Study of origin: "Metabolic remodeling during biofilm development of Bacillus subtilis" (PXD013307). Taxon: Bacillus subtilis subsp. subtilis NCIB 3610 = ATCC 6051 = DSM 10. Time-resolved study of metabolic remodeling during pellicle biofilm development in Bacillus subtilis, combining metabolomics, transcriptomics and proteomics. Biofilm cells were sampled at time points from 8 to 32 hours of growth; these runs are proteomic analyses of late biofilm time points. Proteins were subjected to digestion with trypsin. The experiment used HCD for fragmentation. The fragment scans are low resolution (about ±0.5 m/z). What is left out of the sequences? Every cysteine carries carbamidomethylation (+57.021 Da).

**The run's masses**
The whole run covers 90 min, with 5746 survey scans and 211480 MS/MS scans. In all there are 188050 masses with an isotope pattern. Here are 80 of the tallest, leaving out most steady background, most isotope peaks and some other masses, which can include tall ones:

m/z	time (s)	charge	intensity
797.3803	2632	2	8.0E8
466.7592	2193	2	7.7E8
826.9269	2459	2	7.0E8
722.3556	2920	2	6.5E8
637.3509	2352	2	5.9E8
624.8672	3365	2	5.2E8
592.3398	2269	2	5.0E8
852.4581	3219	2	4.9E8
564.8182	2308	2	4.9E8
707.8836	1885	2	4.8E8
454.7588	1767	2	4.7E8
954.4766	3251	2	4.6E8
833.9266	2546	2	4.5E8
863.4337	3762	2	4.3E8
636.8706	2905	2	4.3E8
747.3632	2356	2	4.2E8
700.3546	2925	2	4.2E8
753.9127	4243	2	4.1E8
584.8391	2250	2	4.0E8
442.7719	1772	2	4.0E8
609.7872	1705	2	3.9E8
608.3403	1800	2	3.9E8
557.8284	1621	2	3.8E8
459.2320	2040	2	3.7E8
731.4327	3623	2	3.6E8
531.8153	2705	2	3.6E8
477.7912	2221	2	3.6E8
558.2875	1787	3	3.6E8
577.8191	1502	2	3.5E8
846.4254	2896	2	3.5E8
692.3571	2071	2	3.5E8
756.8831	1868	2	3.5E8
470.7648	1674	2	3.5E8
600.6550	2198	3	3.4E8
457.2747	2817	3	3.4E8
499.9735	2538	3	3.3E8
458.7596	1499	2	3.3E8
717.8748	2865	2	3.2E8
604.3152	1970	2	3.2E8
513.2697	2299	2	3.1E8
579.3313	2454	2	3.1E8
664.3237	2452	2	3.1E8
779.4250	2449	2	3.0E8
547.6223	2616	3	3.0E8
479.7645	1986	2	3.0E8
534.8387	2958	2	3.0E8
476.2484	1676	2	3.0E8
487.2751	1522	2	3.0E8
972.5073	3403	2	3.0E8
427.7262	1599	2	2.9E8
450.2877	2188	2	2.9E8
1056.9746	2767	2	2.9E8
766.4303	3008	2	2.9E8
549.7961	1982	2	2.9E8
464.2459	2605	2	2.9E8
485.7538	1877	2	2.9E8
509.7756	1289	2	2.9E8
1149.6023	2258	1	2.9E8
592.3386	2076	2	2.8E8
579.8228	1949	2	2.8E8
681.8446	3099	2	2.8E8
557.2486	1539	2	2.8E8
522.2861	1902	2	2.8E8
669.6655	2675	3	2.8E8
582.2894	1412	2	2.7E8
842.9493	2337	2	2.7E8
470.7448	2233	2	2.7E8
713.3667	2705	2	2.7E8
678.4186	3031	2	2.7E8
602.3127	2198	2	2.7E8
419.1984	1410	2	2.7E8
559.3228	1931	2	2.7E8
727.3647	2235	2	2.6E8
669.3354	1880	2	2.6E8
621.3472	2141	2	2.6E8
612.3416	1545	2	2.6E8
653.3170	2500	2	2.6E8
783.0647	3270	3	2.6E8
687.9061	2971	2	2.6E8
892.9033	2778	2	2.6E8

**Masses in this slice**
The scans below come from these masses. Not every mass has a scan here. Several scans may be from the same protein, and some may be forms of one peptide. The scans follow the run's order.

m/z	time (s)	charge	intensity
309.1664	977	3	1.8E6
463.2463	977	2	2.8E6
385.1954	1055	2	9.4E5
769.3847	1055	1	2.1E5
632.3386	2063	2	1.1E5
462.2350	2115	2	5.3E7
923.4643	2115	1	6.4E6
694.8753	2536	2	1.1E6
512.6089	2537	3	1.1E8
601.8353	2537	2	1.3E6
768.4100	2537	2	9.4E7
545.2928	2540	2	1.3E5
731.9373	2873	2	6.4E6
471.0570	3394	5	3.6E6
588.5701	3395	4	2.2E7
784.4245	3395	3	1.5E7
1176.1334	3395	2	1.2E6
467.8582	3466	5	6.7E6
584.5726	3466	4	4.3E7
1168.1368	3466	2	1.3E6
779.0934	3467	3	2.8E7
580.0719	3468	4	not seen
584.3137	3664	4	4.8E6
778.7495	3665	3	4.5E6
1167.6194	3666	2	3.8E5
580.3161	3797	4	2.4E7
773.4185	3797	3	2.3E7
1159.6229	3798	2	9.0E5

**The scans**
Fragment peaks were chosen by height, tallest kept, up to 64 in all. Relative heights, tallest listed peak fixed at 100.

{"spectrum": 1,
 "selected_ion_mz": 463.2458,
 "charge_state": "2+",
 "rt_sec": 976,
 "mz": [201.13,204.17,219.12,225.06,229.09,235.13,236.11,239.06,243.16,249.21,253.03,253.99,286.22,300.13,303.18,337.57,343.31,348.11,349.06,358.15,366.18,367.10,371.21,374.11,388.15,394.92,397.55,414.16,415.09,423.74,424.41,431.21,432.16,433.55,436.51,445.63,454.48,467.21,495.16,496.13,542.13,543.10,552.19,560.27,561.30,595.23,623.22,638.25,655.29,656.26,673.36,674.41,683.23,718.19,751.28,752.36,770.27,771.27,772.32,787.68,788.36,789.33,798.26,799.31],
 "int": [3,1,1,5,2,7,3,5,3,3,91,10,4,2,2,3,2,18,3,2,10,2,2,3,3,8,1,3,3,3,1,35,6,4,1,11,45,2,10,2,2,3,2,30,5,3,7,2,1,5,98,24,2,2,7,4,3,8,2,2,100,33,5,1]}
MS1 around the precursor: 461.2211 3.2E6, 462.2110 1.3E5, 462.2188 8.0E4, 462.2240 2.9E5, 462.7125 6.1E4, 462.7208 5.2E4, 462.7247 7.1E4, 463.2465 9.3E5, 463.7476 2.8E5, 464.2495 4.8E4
Proposed peptide: HDLEGAKR (prob. 99%)
Protein: S-ribosylhomocysteine lyase (luxS, O34667)
Annotation: y7 at 788.36, y6 at 673.36, b2 at 253.03, p-18(2+) at 454.48, y4 at 431.21, y7 13C at 789.33, y5 at 560.27, y6 13C at 674.41, b3-18 at 348.11, b3 at 366.18, b4 at 495.16, y7(2+) at 394.92, y7-17 at 771.27, b7 at 751.28, b2-18 at 235.13, b6 at 623.22, y4 13C at 432.16, a2 at 225.06, y6-17 at 656.26, y5 13C at 561.30, b7 13C at 752.36, y2-17 at 286.22, y7-18 at 770.27, y4-17 at 414.16, a6 at 595.23, y3 at 374.11, b4 13C at 496.13, b5 at 552.19, y7-17 13C at 772.32, y2 at 303.18, b3 13C at 367.10

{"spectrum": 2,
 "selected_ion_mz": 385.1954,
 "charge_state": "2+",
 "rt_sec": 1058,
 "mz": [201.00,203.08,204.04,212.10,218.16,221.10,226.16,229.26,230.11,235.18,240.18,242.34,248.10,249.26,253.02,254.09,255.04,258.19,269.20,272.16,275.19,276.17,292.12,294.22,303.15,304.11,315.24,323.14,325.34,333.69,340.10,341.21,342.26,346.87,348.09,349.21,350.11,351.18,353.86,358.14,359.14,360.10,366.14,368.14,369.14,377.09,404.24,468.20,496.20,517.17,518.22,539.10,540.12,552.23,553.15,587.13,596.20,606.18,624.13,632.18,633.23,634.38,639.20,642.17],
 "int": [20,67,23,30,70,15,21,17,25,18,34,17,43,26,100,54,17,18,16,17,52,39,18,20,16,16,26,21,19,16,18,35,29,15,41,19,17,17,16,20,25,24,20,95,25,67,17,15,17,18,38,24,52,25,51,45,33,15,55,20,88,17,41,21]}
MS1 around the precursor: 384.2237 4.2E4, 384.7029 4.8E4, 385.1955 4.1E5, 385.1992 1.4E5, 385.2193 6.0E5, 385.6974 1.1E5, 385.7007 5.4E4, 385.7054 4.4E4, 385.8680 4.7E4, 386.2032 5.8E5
Against scan 1, this peptide measures about 156.10 Da lighter. Shared peaks include that scan's b2, b3 and b5. Shifted by that mass: that scan's y3 to 218.16 (y2 here), y4 to 275.19 (y3 here), y5 to 404.24 (y4 here), y6 to 517.17 (y5 here), y7 to 632.18 (y6 here).
Proposed peptide: HDLEGAK (prob. 95%)
Protein: S-ribosylhomocysteine lyase (luxS, O34667)
Annotation: b2 at 253.02, y2 at 218.16, y3 at 275.19, b3-18 at 348.09, b5 at 552.23, y6 at 632.18, b3 at 366.14, b2-18 at 235.18, y5 at 517.17, y4 at 404.24

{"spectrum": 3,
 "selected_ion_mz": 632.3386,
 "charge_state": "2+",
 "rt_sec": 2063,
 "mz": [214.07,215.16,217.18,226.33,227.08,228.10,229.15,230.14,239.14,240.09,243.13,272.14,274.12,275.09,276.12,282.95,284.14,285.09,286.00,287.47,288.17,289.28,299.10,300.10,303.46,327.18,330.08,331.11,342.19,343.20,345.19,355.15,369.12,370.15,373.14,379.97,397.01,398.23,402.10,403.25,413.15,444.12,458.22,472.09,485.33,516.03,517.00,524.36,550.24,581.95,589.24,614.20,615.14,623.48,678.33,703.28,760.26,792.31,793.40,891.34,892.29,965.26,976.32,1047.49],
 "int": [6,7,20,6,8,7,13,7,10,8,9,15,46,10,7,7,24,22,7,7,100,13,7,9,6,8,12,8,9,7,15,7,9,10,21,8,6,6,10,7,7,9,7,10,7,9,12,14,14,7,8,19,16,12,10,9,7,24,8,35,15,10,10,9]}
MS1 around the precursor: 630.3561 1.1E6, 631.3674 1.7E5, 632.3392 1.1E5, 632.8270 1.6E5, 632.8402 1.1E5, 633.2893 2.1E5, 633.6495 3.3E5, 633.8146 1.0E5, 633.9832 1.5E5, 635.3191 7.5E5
Proposed peptide: TDGVVNKFDIR (prob. 99%)
Protein: S-ribosylhomocysteine lyase (luxS, O34667)
Annotation: y2 at 288.17, b3 at 274.12, y7 at 891.34, y6 at 792.31, b4 at 373.14, b2 at 217.18, a4 at 345.19, y7 13C at 892.29, y9(2+) at 524.36, y4 at 550.24, p-18(2+) at 623.48, b9 at 976.32, y5 at 678.33, b5 at 472.09, y9 at 1047.49, y6 13C at 793.40, b4-18 at 355.15, y10(2+) at 581.95

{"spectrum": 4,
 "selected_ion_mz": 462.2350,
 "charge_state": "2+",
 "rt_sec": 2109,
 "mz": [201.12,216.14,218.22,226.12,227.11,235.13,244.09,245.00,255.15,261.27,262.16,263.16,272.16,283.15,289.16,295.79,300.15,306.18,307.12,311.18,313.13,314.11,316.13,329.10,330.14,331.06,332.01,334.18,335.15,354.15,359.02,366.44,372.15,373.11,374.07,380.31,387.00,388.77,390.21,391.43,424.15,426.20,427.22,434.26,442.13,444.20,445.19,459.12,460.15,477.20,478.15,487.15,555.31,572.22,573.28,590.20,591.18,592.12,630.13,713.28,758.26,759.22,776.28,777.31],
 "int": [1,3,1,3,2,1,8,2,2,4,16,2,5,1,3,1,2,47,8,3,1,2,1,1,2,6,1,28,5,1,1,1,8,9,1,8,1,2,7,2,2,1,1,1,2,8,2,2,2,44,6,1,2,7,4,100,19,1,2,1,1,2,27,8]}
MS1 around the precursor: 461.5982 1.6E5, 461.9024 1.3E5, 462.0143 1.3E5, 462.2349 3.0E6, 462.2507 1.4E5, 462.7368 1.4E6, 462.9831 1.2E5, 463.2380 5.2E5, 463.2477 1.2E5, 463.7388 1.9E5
Proposed peptide: FWLSQDK (prob. 99%)
Protein: S-ribosylhomocysteine lyase (luxS, O34667)
Annotation: y5 at 590.20, a2 at 306.18, y4 at 477.20, b2 at 334.18, y6 at 776.28, y5 13C at 591.18, y2 at 262.16, y3-17 at 373.11, b6 at 777.31, y2-18 at 244.09, y3-18 at 372.15, y5-18 at 572.22, y3 at 390.21, y4 13C at 478.15, y4-17 at 460.15, y3-17 13C at 374.07

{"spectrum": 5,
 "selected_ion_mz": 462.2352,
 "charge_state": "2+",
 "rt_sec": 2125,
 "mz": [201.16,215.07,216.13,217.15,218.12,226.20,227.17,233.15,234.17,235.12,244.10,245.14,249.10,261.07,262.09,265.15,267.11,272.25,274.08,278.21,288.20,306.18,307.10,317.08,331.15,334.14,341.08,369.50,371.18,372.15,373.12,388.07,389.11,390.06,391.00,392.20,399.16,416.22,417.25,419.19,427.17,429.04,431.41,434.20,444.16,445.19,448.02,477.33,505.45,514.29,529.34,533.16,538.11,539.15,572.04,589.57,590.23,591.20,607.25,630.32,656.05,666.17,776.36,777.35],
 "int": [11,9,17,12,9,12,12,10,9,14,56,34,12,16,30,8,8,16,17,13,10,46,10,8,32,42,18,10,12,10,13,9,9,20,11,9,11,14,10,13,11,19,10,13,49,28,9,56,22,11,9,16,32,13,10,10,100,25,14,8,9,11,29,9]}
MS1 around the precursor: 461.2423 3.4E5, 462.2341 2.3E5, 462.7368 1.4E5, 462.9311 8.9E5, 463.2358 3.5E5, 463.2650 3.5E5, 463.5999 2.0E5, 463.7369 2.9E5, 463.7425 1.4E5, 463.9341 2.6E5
The same precursor as scan 4 and at about the same time. Shared peaks include that scan's b2, y2, y4, y5 and y6.
Proposed peptide: FWLSQDK (prob. 99%)
Protein: S-ribosylhomocysteine lyase (luxS, O34667)
Annotation: y5 at 590.23, y4 at 477.33, y2-18 at 244.10, a2 at 306.18, b2 at 334.14, y2 at 262.09, y6 at 776.36, y5 13C at 591.20, y3-17 at 373.12, a3 at 419.19

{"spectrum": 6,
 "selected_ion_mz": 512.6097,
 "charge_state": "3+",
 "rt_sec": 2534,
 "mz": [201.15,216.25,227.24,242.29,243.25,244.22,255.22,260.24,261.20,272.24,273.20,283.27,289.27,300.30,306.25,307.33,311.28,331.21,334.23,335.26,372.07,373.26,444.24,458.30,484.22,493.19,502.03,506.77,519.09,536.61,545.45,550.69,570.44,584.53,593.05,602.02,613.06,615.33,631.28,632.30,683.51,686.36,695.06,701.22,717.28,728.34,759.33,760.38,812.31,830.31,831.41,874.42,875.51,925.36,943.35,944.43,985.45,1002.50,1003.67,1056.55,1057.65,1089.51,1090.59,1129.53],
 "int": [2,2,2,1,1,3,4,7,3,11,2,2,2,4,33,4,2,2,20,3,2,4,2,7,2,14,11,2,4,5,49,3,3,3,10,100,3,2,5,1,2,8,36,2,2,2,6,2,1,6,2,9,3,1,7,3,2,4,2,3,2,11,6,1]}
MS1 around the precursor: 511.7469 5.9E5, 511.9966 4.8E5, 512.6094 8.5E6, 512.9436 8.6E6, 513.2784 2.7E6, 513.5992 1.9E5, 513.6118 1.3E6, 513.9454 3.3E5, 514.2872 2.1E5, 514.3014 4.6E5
Against scan 5, the neutral mass is about 612.35 Da heavier. Shared peaks include that scan's b2. Moved by the same mass: scan 5's y2 to 874.42 (y7 here), y4 to 1089.51 (y9 here).
Proposed peptide: FWLSQDKEELLK (prob. 99%)
Protein: S-ribosylhomocysteine lyase (luxS, O34667)
Annotation: y10(2+) at 602.02, y9(2+) at 545.45, y11(2+) at 695.06, a2 at 306.25, b2 at 334.23, y8-17(2+) or y8-18(2+) at 493.19, y9 at 1089.51, y8(2+) at 502.03, y10-18(2+) at 593.05, y7 at 874.42, y2 at 260.24, y9 13C at 1090.59, y5 at 631.28, y3 at 373.26, y8 at 1002.50, y7 13C at 875.51, y8-17 at 985.45, y8 13C at 1003.67, y5 13C at 632.30

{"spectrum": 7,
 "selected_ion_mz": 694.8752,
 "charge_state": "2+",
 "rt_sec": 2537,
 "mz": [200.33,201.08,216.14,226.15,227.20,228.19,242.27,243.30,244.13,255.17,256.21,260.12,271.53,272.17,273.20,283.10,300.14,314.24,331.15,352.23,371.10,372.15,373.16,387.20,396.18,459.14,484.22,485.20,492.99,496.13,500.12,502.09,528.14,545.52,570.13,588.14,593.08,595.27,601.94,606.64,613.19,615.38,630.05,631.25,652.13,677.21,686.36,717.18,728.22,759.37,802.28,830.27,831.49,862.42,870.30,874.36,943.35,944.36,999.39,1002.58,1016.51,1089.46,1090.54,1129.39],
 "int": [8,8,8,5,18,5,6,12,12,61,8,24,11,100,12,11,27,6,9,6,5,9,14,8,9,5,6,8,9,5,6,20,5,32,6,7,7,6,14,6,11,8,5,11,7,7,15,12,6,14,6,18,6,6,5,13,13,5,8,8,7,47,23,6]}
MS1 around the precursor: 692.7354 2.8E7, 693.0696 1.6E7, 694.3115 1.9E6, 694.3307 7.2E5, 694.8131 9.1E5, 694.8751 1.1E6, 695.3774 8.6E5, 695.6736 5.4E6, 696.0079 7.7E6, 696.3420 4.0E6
Relative to scan 6, this peptide measures about 147.07 Da lighter. The two peak together, so the shorter may have broken off the longer in the ion source. Recurring here: scan 6's y2, y3, y5, y7, y8, y9, y9(2+) and y10(2+).
Proposed peptide: WLSQDKEELLK (prob. 99%)
Protein: S-ribosylhomocysteine lyase (luxS, O34667)
Annotation: a2 at 272.17, y9 at 1089.46, y9(2+) at 545.52, b2 at 300.14, y2 at 260.12, y9 13C at 1090.54, y4 or y8(2+) at 502.09, y6 at 759.37, y10(2+) at 601.94, y3 at 373.16, y7 at 874.36, y5 at 631.25, y8 at 1002.58, y4-17 at 485.20, b3 at 387.20, b8-17 at 999.39, b8 at 1016.51, y4-18 at 484.22, b9 at 1129.39, b5 at 630.05, b7-17 at 870.30

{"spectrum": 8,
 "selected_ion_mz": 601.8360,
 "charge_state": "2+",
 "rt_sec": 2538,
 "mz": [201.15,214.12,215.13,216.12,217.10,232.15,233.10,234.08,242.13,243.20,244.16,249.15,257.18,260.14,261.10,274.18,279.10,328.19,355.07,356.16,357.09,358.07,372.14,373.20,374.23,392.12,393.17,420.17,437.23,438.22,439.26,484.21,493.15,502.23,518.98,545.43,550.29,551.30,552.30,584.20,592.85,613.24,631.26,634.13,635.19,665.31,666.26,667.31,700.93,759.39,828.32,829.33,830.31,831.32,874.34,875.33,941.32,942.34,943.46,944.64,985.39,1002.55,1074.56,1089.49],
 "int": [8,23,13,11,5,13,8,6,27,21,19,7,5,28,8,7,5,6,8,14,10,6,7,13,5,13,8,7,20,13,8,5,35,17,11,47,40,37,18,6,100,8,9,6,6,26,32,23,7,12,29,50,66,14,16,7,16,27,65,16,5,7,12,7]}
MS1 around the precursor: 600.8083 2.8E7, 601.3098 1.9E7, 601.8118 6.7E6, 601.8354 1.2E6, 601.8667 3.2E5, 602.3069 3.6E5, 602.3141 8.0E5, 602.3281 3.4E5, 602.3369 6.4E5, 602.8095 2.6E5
Relative to scan 7, this peptide measures about 186.08 Da lighter. The two peak together, so the shorter may have broken off the longer in the ion source. Shared peaks include scan 7's y2, y3, y5, y6, y7, y8, y9 and y9(2+). Shifted by that mass: scan 7's b3 to 201.15 (b2 here), b8 to 830.31 (b7 here), b9 to 943.46 (b8 here).
Proposed peptide: LSQDKEELLK (prob. 99%)
Protein: S-ribosylhomocysteine lyase (luxS, O34667)
Annotation: p-18(2+) at 592.85, b7 at 830.31, b8 at 943.46, y9(2+) at 545.43, y2 at 260.14, y2-18 at 242.13, y4 at 502.23, b8 13C at 944.64, y7 at 874.34, y3-17 at 356.16, b7 13C at 831.32, y3 at 373.20, y6 at 759.39, y5 at 631.26, y5-18 at 613.24, b2 at 201.15, y8 at 1002.55, y9 at 1089.49, y7 13C at 875.33, y4-18 at 484.21, y8-17 at 985.39

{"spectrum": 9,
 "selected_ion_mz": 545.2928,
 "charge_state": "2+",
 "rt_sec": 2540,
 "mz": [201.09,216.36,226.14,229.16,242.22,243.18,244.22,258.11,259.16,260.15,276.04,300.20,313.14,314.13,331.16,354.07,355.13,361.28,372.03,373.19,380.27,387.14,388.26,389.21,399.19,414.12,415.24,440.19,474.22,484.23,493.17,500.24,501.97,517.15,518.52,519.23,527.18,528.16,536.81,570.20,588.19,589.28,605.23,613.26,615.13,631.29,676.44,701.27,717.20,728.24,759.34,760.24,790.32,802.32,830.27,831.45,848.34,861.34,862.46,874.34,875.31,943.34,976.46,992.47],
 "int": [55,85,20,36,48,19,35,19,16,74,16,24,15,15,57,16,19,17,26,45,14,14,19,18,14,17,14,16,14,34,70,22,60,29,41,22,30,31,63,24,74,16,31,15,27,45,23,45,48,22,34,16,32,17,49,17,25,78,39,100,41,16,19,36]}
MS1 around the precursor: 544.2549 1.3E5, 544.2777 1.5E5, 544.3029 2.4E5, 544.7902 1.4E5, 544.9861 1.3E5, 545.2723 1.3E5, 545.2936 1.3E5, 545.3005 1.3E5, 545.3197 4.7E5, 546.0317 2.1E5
Compared with scan 8, the neutral mass is about 113.09 Da lighter. The peaks in common include scan 8's y2, y3, y5, y6 and y7. Shifted by that mass: that scan's b7 to 717.20 (b6 here), b8 to 830.27 (b7 here).
Proposed peptide: SQDKEELLK (prob. 99%)
Protein: S-ribosylhomocysteine lyase (luxS, O34667)
Annotation: y7 at 874.34, b5 at 588.19, y2 at 260.15, y8(2+) at 501.97, b3 at 331.16, b7 at 830.27, b6 at 717.20, y3 at 373.19, y5 at 631.29, y7 13C at 875.31, y6 at 759.34, b5-18 at 570.20, y3-18 at 355.13, a7 at 802.32, b7 13C at 831.45, b5 13C at 589.28, y6 13C at 760.24, b8 at 943.34, y5-18 at 613.26, y6(2+) at 380.27

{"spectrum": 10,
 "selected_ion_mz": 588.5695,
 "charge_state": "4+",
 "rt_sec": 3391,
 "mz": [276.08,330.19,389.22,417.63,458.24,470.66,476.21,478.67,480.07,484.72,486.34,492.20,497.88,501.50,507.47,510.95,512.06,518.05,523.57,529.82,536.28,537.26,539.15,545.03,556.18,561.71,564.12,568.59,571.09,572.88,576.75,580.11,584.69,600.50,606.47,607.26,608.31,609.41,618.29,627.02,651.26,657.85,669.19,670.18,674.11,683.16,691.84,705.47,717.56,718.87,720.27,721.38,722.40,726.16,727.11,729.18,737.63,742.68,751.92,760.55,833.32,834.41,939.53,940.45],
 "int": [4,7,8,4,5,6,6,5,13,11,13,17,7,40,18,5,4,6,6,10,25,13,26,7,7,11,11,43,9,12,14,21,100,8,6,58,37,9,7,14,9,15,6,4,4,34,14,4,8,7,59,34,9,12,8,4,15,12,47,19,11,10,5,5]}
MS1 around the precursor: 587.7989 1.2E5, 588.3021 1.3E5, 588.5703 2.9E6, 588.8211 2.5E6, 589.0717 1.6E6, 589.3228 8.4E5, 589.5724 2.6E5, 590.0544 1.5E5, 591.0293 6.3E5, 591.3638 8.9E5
Proposed peptide: QAM[Oxidation]KPDTIHTLEHLLAFTIR (prob. 99%)
Protein: S-ribosylhomocysteine lyase (luxS, O34667)
Annotation: y6 at 720.27, y5 at 607.26, y6 13C at 721.38, y4 at 536.28, y11(2+) at 657.85, b11(2+) at 627.02, b12(2+) at 691.84, y12(2+) at 726.16, y7 or y14(2+) at 833.32, y3 at 389.22

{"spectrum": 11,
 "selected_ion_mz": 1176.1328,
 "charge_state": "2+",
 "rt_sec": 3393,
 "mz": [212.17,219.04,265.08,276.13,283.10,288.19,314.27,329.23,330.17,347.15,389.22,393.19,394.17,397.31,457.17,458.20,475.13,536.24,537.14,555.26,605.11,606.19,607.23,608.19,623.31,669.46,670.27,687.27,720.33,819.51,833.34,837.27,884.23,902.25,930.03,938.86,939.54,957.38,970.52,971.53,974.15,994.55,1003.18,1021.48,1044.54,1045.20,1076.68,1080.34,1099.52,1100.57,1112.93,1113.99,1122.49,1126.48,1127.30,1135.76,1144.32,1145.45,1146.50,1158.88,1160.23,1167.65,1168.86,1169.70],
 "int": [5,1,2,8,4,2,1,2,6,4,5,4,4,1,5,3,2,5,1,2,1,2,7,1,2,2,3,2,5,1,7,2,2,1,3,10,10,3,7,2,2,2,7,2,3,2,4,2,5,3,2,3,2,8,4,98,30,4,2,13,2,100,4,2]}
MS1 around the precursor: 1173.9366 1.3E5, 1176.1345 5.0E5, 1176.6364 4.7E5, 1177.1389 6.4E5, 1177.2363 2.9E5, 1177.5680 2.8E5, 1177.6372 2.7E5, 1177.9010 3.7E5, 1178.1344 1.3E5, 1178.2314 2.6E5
Same neutral mass as scan 10, in a different charge state and at about the same time. Shared peaks include scan 10's y3, y4, y5 and y6.
Proposed peptide: QAM[Oxidation]KPDTIHTLEHLLAFTIR (prob. 99%)
Protein: S-ribosylhomocysteine lyase (luxS, O34667)
Annotation: y16(2+) at 938.86, y8 at 970.52, y5 at 607.23, y7 at 833.34, b3-17 at 330.17, y6 at 720.33, b4-18 at 457.17, y4 at 536.24, y3 at 389.22, y9 at 1099.52, b3 at 347.15, y18(2+) at 1076.68, y9 13C at 1100.57, b6-17 at 670.27, y8 13C at 971.53, b6 at 687.27, b5-17 at 555.26, y2 at 288.19, y5 13C at 608.19, y4 13C at 537.14

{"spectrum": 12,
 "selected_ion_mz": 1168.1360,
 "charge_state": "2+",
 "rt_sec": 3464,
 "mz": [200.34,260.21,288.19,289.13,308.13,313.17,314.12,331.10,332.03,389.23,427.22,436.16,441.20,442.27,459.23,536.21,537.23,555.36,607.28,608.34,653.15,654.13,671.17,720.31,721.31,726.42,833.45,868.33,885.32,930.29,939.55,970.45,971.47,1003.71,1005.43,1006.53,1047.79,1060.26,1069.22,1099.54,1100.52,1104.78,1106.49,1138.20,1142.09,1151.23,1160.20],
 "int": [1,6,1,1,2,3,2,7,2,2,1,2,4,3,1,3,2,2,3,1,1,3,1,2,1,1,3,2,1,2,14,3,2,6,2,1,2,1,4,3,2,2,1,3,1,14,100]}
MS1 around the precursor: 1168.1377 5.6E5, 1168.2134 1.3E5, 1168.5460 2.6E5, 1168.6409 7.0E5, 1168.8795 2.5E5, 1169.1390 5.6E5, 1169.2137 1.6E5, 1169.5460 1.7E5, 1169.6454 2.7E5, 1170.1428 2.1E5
Relative to scan 10, this peptide measures about 15.99 Da lighter. The peaks in common include scan 10's y3, y4, y5 and y6.
Proposed peptide: QAMKPDTIHTLEHLLAFTIR (prob. 99%)
Protein: S-ribosylhomocysteine lyase (luxS, O34667)
Annotation: b3 at 331.10, b4-18 at 441.20, y7 at 833.45, y8 at 970.45, y9 at 1099.54, y5 at 607.28, b6-17 at 654.13, y4 at 536.21, b3-18 at 313.17, y8 13C at 971.47, y9 13C at 1100.52, y3 at 389.23, y6 at 720.31, b9-17 at 1005.43, y5 13C at 608.34

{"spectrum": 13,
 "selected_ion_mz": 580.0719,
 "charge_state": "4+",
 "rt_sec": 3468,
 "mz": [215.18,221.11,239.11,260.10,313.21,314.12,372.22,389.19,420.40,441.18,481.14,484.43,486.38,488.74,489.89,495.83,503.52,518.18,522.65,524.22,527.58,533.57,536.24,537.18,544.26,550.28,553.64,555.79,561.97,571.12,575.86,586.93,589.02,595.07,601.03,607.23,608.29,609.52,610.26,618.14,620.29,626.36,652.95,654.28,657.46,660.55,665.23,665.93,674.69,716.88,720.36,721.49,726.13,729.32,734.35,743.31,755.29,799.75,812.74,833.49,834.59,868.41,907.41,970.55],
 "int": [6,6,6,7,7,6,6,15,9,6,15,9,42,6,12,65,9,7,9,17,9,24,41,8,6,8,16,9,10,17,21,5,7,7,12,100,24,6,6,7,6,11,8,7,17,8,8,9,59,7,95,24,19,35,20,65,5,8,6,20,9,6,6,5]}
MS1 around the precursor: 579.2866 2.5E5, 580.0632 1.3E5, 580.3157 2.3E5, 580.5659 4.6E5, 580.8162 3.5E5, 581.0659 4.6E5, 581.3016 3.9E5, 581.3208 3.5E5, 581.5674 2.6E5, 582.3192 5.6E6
Proposed peptide: QAMKPDTIHT[Dehydrated]LEHLLAFTIR (prob. 35%) or QAMKPDT[Dehydrated]IHTLEHLLAFTIR (prob. 30%) or QAMKPD[Dehydrated]TIHTLEHLLAFTIR (prob. 10%)
Protein: S-ribosylhomocysteine lyase (luxS, O34667), if the peptide is right
Annotation under the best match: y5 at 607.23, y6 at 720.36, b13(2+) at 743.31, b13(3+) at 495.83, b12(2+) at 674.69, y4 at 536.24, y6 13C at 721.49, y5 13C at 608.29, p-18(4+) at 575.86, y7 at 833.49, b15(3+) at 571.12, b10(2+) at 553.64, y3 at 389.19, y7 13C at 834.59, b12-18(2+) at 665.23, y4 13C at 537.18, b14(2+) at 799.75, y4-18 at 518.18, y12(2+) at 716.88, b6-17 at 654.28, b4-18 at 441.18, b8-17 at 868.41, y3-17 at 372.22, y8 at 970.55, b7-17 at 755.29

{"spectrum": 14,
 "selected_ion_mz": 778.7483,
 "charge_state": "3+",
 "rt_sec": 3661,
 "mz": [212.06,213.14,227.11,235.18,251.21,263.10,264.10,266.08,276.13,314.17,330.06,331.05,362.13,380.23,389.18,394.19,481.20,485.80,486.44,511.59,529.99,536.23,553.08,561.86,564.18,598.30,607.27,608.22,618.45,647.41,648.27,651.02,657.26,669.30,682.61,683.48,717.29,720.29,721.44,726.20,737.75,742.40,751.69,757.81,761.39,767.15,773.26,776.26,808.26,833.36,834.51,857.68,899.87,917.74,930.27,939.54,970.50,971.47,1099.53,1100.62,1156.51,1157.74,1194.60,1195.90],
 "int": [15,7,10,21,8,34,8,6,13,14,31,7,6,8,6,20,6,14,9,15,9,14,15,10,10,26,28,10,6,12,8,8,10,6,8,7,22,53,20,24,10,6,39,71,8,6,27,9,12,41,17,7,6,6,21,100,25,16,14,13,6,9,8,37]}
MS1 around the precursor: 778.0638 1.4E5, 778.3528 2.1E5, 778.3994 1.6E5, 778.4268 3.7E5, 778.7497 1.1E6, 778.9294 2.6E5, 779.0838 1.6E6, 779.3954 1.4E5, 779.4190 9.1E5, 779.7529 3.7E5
Relative to scan 10, this peptide measures about 17.03 Da lighter. The peaks in common include that scan's y3, y4, y5, y6 and y12(2+). Shifted by that mass, divided by the ion's charge: scan 10's b11(2+) to 618.45.
Proposed peptide: [Gln->pyro-Glu]-QAM[Oxidation]KPDTIHTLEHLLAFTIR (prob. 99%)
Protein: S-ribosylhomocysteine lyase (luxS, O34667)
Annotation: y6 at 720.29, y7 at 833.36, b13(2+) at 751.69, b3 at 330.06, y5 at 607.27, y8 at 970.50, y12(2+) at 726.20, y6 13C at 721.44, y7 13C at 834.51, y8 13C at 971.47, y9 at 1099.53, y4 at 536.23, y8(2+) at 485.80, b14(2+) at 808.26, b10(2+) at 561.86, y5 13C at 608.22, y11(2+) at 657.26, y10-18 at 1194.60, y3 at 389.18, y17(3+) at 669.30, b13-18(2+) at 742.40, b11(2+) at 618.45, b16(2+) at 899.87

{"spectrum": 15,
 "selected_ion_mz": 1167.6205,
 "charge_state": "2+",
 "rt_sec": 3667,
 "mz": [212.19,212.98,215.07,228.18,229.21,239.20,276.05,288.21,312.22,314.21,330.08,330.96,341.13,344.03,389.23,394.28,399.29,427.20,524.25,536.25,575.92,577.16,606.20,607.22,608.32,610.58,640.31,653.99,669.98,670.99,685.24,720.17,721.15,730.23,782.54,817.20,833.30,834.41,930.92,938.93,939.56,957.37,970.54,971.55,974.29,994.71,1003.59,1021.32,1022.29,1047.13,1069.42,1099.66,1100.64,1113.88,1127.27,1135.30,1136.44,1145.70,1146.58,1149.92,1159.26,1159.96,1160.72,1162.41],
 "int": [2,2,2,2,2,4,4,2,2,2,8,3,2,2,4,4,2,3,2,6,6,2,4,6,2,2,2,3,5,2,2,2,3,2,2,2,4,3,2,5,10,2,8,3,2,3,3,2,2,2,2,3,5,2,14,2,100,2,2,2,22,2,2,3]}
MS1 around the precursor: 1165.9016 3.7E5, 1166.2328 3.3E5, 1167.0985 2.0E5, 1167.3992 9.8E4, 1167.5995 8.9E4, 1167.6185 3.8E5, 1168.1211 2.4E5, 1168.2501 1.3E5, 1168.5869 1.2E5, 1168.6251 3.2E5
The same neutral mass as scan 14, at another charge and at about the same time. Recurring here: scan 14's b3, y3, y4, y5, y8 and y9.
Proposed peptide: [Gln->pyro-Glu]-QAM[Oxidation]KPDTIHTLEHLLAFTIR (prob. 99%)
Protein: S-ribosylhomocysteine lyase (luxS, O34667)
Annotation: b3 at 330.08, y8 at 970.54, y4 at 536.25, y5 at 607.22, y16(2+) at 938.93, y3 at 389.23, y9 at 1099.66, y8 13C at 971.55, y5 13C at 608.32, b9 at 1021.32, b3-18 at 312.22, b9 13C at 1022.29

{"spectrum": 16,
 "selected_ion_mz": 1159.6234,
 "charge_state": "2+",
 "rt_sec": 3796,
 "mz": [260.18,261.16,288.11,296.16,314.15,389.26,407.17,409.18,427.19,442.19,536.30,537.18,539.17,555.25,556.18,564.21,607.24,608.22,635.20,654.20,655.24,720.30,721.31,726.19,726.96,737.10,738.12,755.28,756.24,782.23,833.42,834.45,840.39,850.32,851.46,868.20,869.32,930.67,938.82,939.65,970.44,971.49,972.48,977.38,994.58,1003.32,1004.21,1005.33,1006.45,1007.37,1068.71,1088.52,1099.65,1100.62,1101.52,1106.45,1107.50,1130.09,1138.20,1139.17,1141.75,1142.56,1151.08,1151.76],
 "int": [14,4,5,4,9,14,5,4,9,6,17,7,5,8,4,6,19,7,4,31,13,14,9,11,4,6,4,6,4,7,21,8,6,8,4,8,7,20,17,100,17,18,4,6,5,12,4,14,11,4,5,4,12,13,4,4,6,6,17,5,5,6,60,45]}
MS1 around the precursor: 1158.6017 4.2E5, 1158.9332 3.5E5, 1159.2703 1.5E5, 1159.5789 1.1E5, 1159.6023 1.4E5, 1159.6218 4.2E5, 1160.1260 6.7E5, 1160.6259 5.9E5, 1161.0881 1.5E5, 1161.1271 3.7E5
Against scan 14, the neutral mass is about 15.99 Da lighter. The peaks in common include that scan's y3, y4, y5, y6, y7, y8, y9 and y12(2+). Moved by the same mass: that scan's b3 to 314.15.
Proposed peptide: [Gln->pyro-Glu]-QAMKPDTIHTLEHLLAFTIR (prob. 99%)
Protein: S-ribosylhomocysteine lyase (luxS, O34667)
Annotation: b6 at 654.20, y7 at 833.42, y5 at 607.24, y8 at 970.44, y4 at 536.30, y16(2+) at 938.82, y6 at 720.30, b9 at 1005.33, y3 at 389.26, b6 13C at 655.24, y9 at 1099.65, y17(2+) at 1003.32, b9 13C at 1006.45, y12(2+) at 726.19, b3 at 314.15, b8 at 868.20, b8-18 at 850.32, y7 13C at 834.45, y4 13C at 537.18, y5 13C at 608.22, b4 at 442.19, b7 at 755.28, b7-18 at 737.10, a8 at 840.39, a9 at 977.38, y2 at 288.11, y18(2+) at 1068.71, b5 at 539.17, b10 at 1106.45, b3-18 at 296.16, b10-18 at 1088.52

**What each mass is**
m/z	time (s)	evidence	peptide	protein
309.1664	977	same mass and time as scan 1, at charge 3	HDLEGAKR	luxS
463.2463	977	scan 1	HDLEGAKR	luxS
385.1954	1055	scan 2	HDLEGAK	luxS
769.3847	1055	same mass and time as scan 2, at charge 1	HDLEGAK	luxS
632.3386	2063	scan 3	TDGVVNKFDIR	luxS
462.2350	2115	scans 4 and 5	FWLSQDK	luxS
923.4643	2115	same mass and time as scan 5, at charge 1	FWLSQDK	luxS
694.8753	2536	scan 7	WLSQDKEELLK	luxS
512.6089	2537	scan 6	FWLSQDKEELLK	luxS
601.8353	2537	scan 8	LSQDKEELLK	luxS
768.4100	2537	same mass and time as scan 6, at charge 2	FWLSQDKEELLK	luxS
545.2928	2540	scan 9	SQDKEELLK	luxS
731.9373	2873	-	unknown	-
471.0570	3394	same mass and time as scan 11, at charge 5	QAM[Oxidation]KPDTIHTLEHLLAFTIR	luxS
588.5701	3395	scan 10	QAM[Oxidation]KPDTIHTLEHLLAFTIR	luxS
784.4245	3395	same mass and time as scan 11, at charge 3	QAM[Oxidation]KPDTIHTLEHLLAFTIR	luxS
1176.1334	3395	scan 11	QAM[Oxidation]KPDTIHTLEHLLAFTIR	luxS
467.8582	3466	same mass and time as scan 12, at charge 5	QAMKPDTIHTLEHLLAFTIR	luxS
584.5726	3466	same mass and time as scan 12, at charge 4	QAMKPDTIHTLEHLLAFTIR	luxS
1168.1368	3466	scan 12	QAMKPDTIHTLEHLLAFTIR	luxS
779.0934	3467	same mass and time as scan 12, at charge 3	QAMKPDTIHTLEHLLAFTIR	luxS
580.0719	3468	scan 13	QAMKPDTIHT[Dehydrated]LEHLLAFTIR (only a guess)	luxS, if the peptide is right
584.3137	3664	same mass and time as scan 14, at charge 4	[Gln->pyro-Glu]-QAM[Oxidation]KPDTIHTLEHLLAFTIR	luxS
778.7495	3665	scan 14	[Gln->pyro-Glu]-QAM[Oxidation]KPDTIHTLEHLLAFTIR	luxS
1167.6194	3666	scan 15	[Gln->pyro-Glu]-QAM[Oxidation]KPDTIHTLEHLLAFTIR	luxS
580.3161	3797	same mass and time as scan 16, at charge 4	[Gln->pyro-Glu]-QAMKPDTIHTLEHLLAFTIR	luxS
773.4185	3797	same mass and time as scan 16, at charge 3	[Gln->pyro-Glu]-QAMKPDTIHTLEHLLAFTIR	luxS
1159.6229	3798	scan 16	[Gln->pyro-Glu]-QAMKPDTIHTLEHLLAFTIR	luxS

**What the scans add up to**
- Scans 1, 2, 3, 4, 5, 6, 7, 8, 9, 10, 11, 12, 14, 15 and 16: 9 peptides of S-ribosylhomocysteine lyase (luxS, O34667). These scans cover residues 29-39, 46-65, 132-139 and 143-154 of its 157 residues. Scan 13 may belong here too.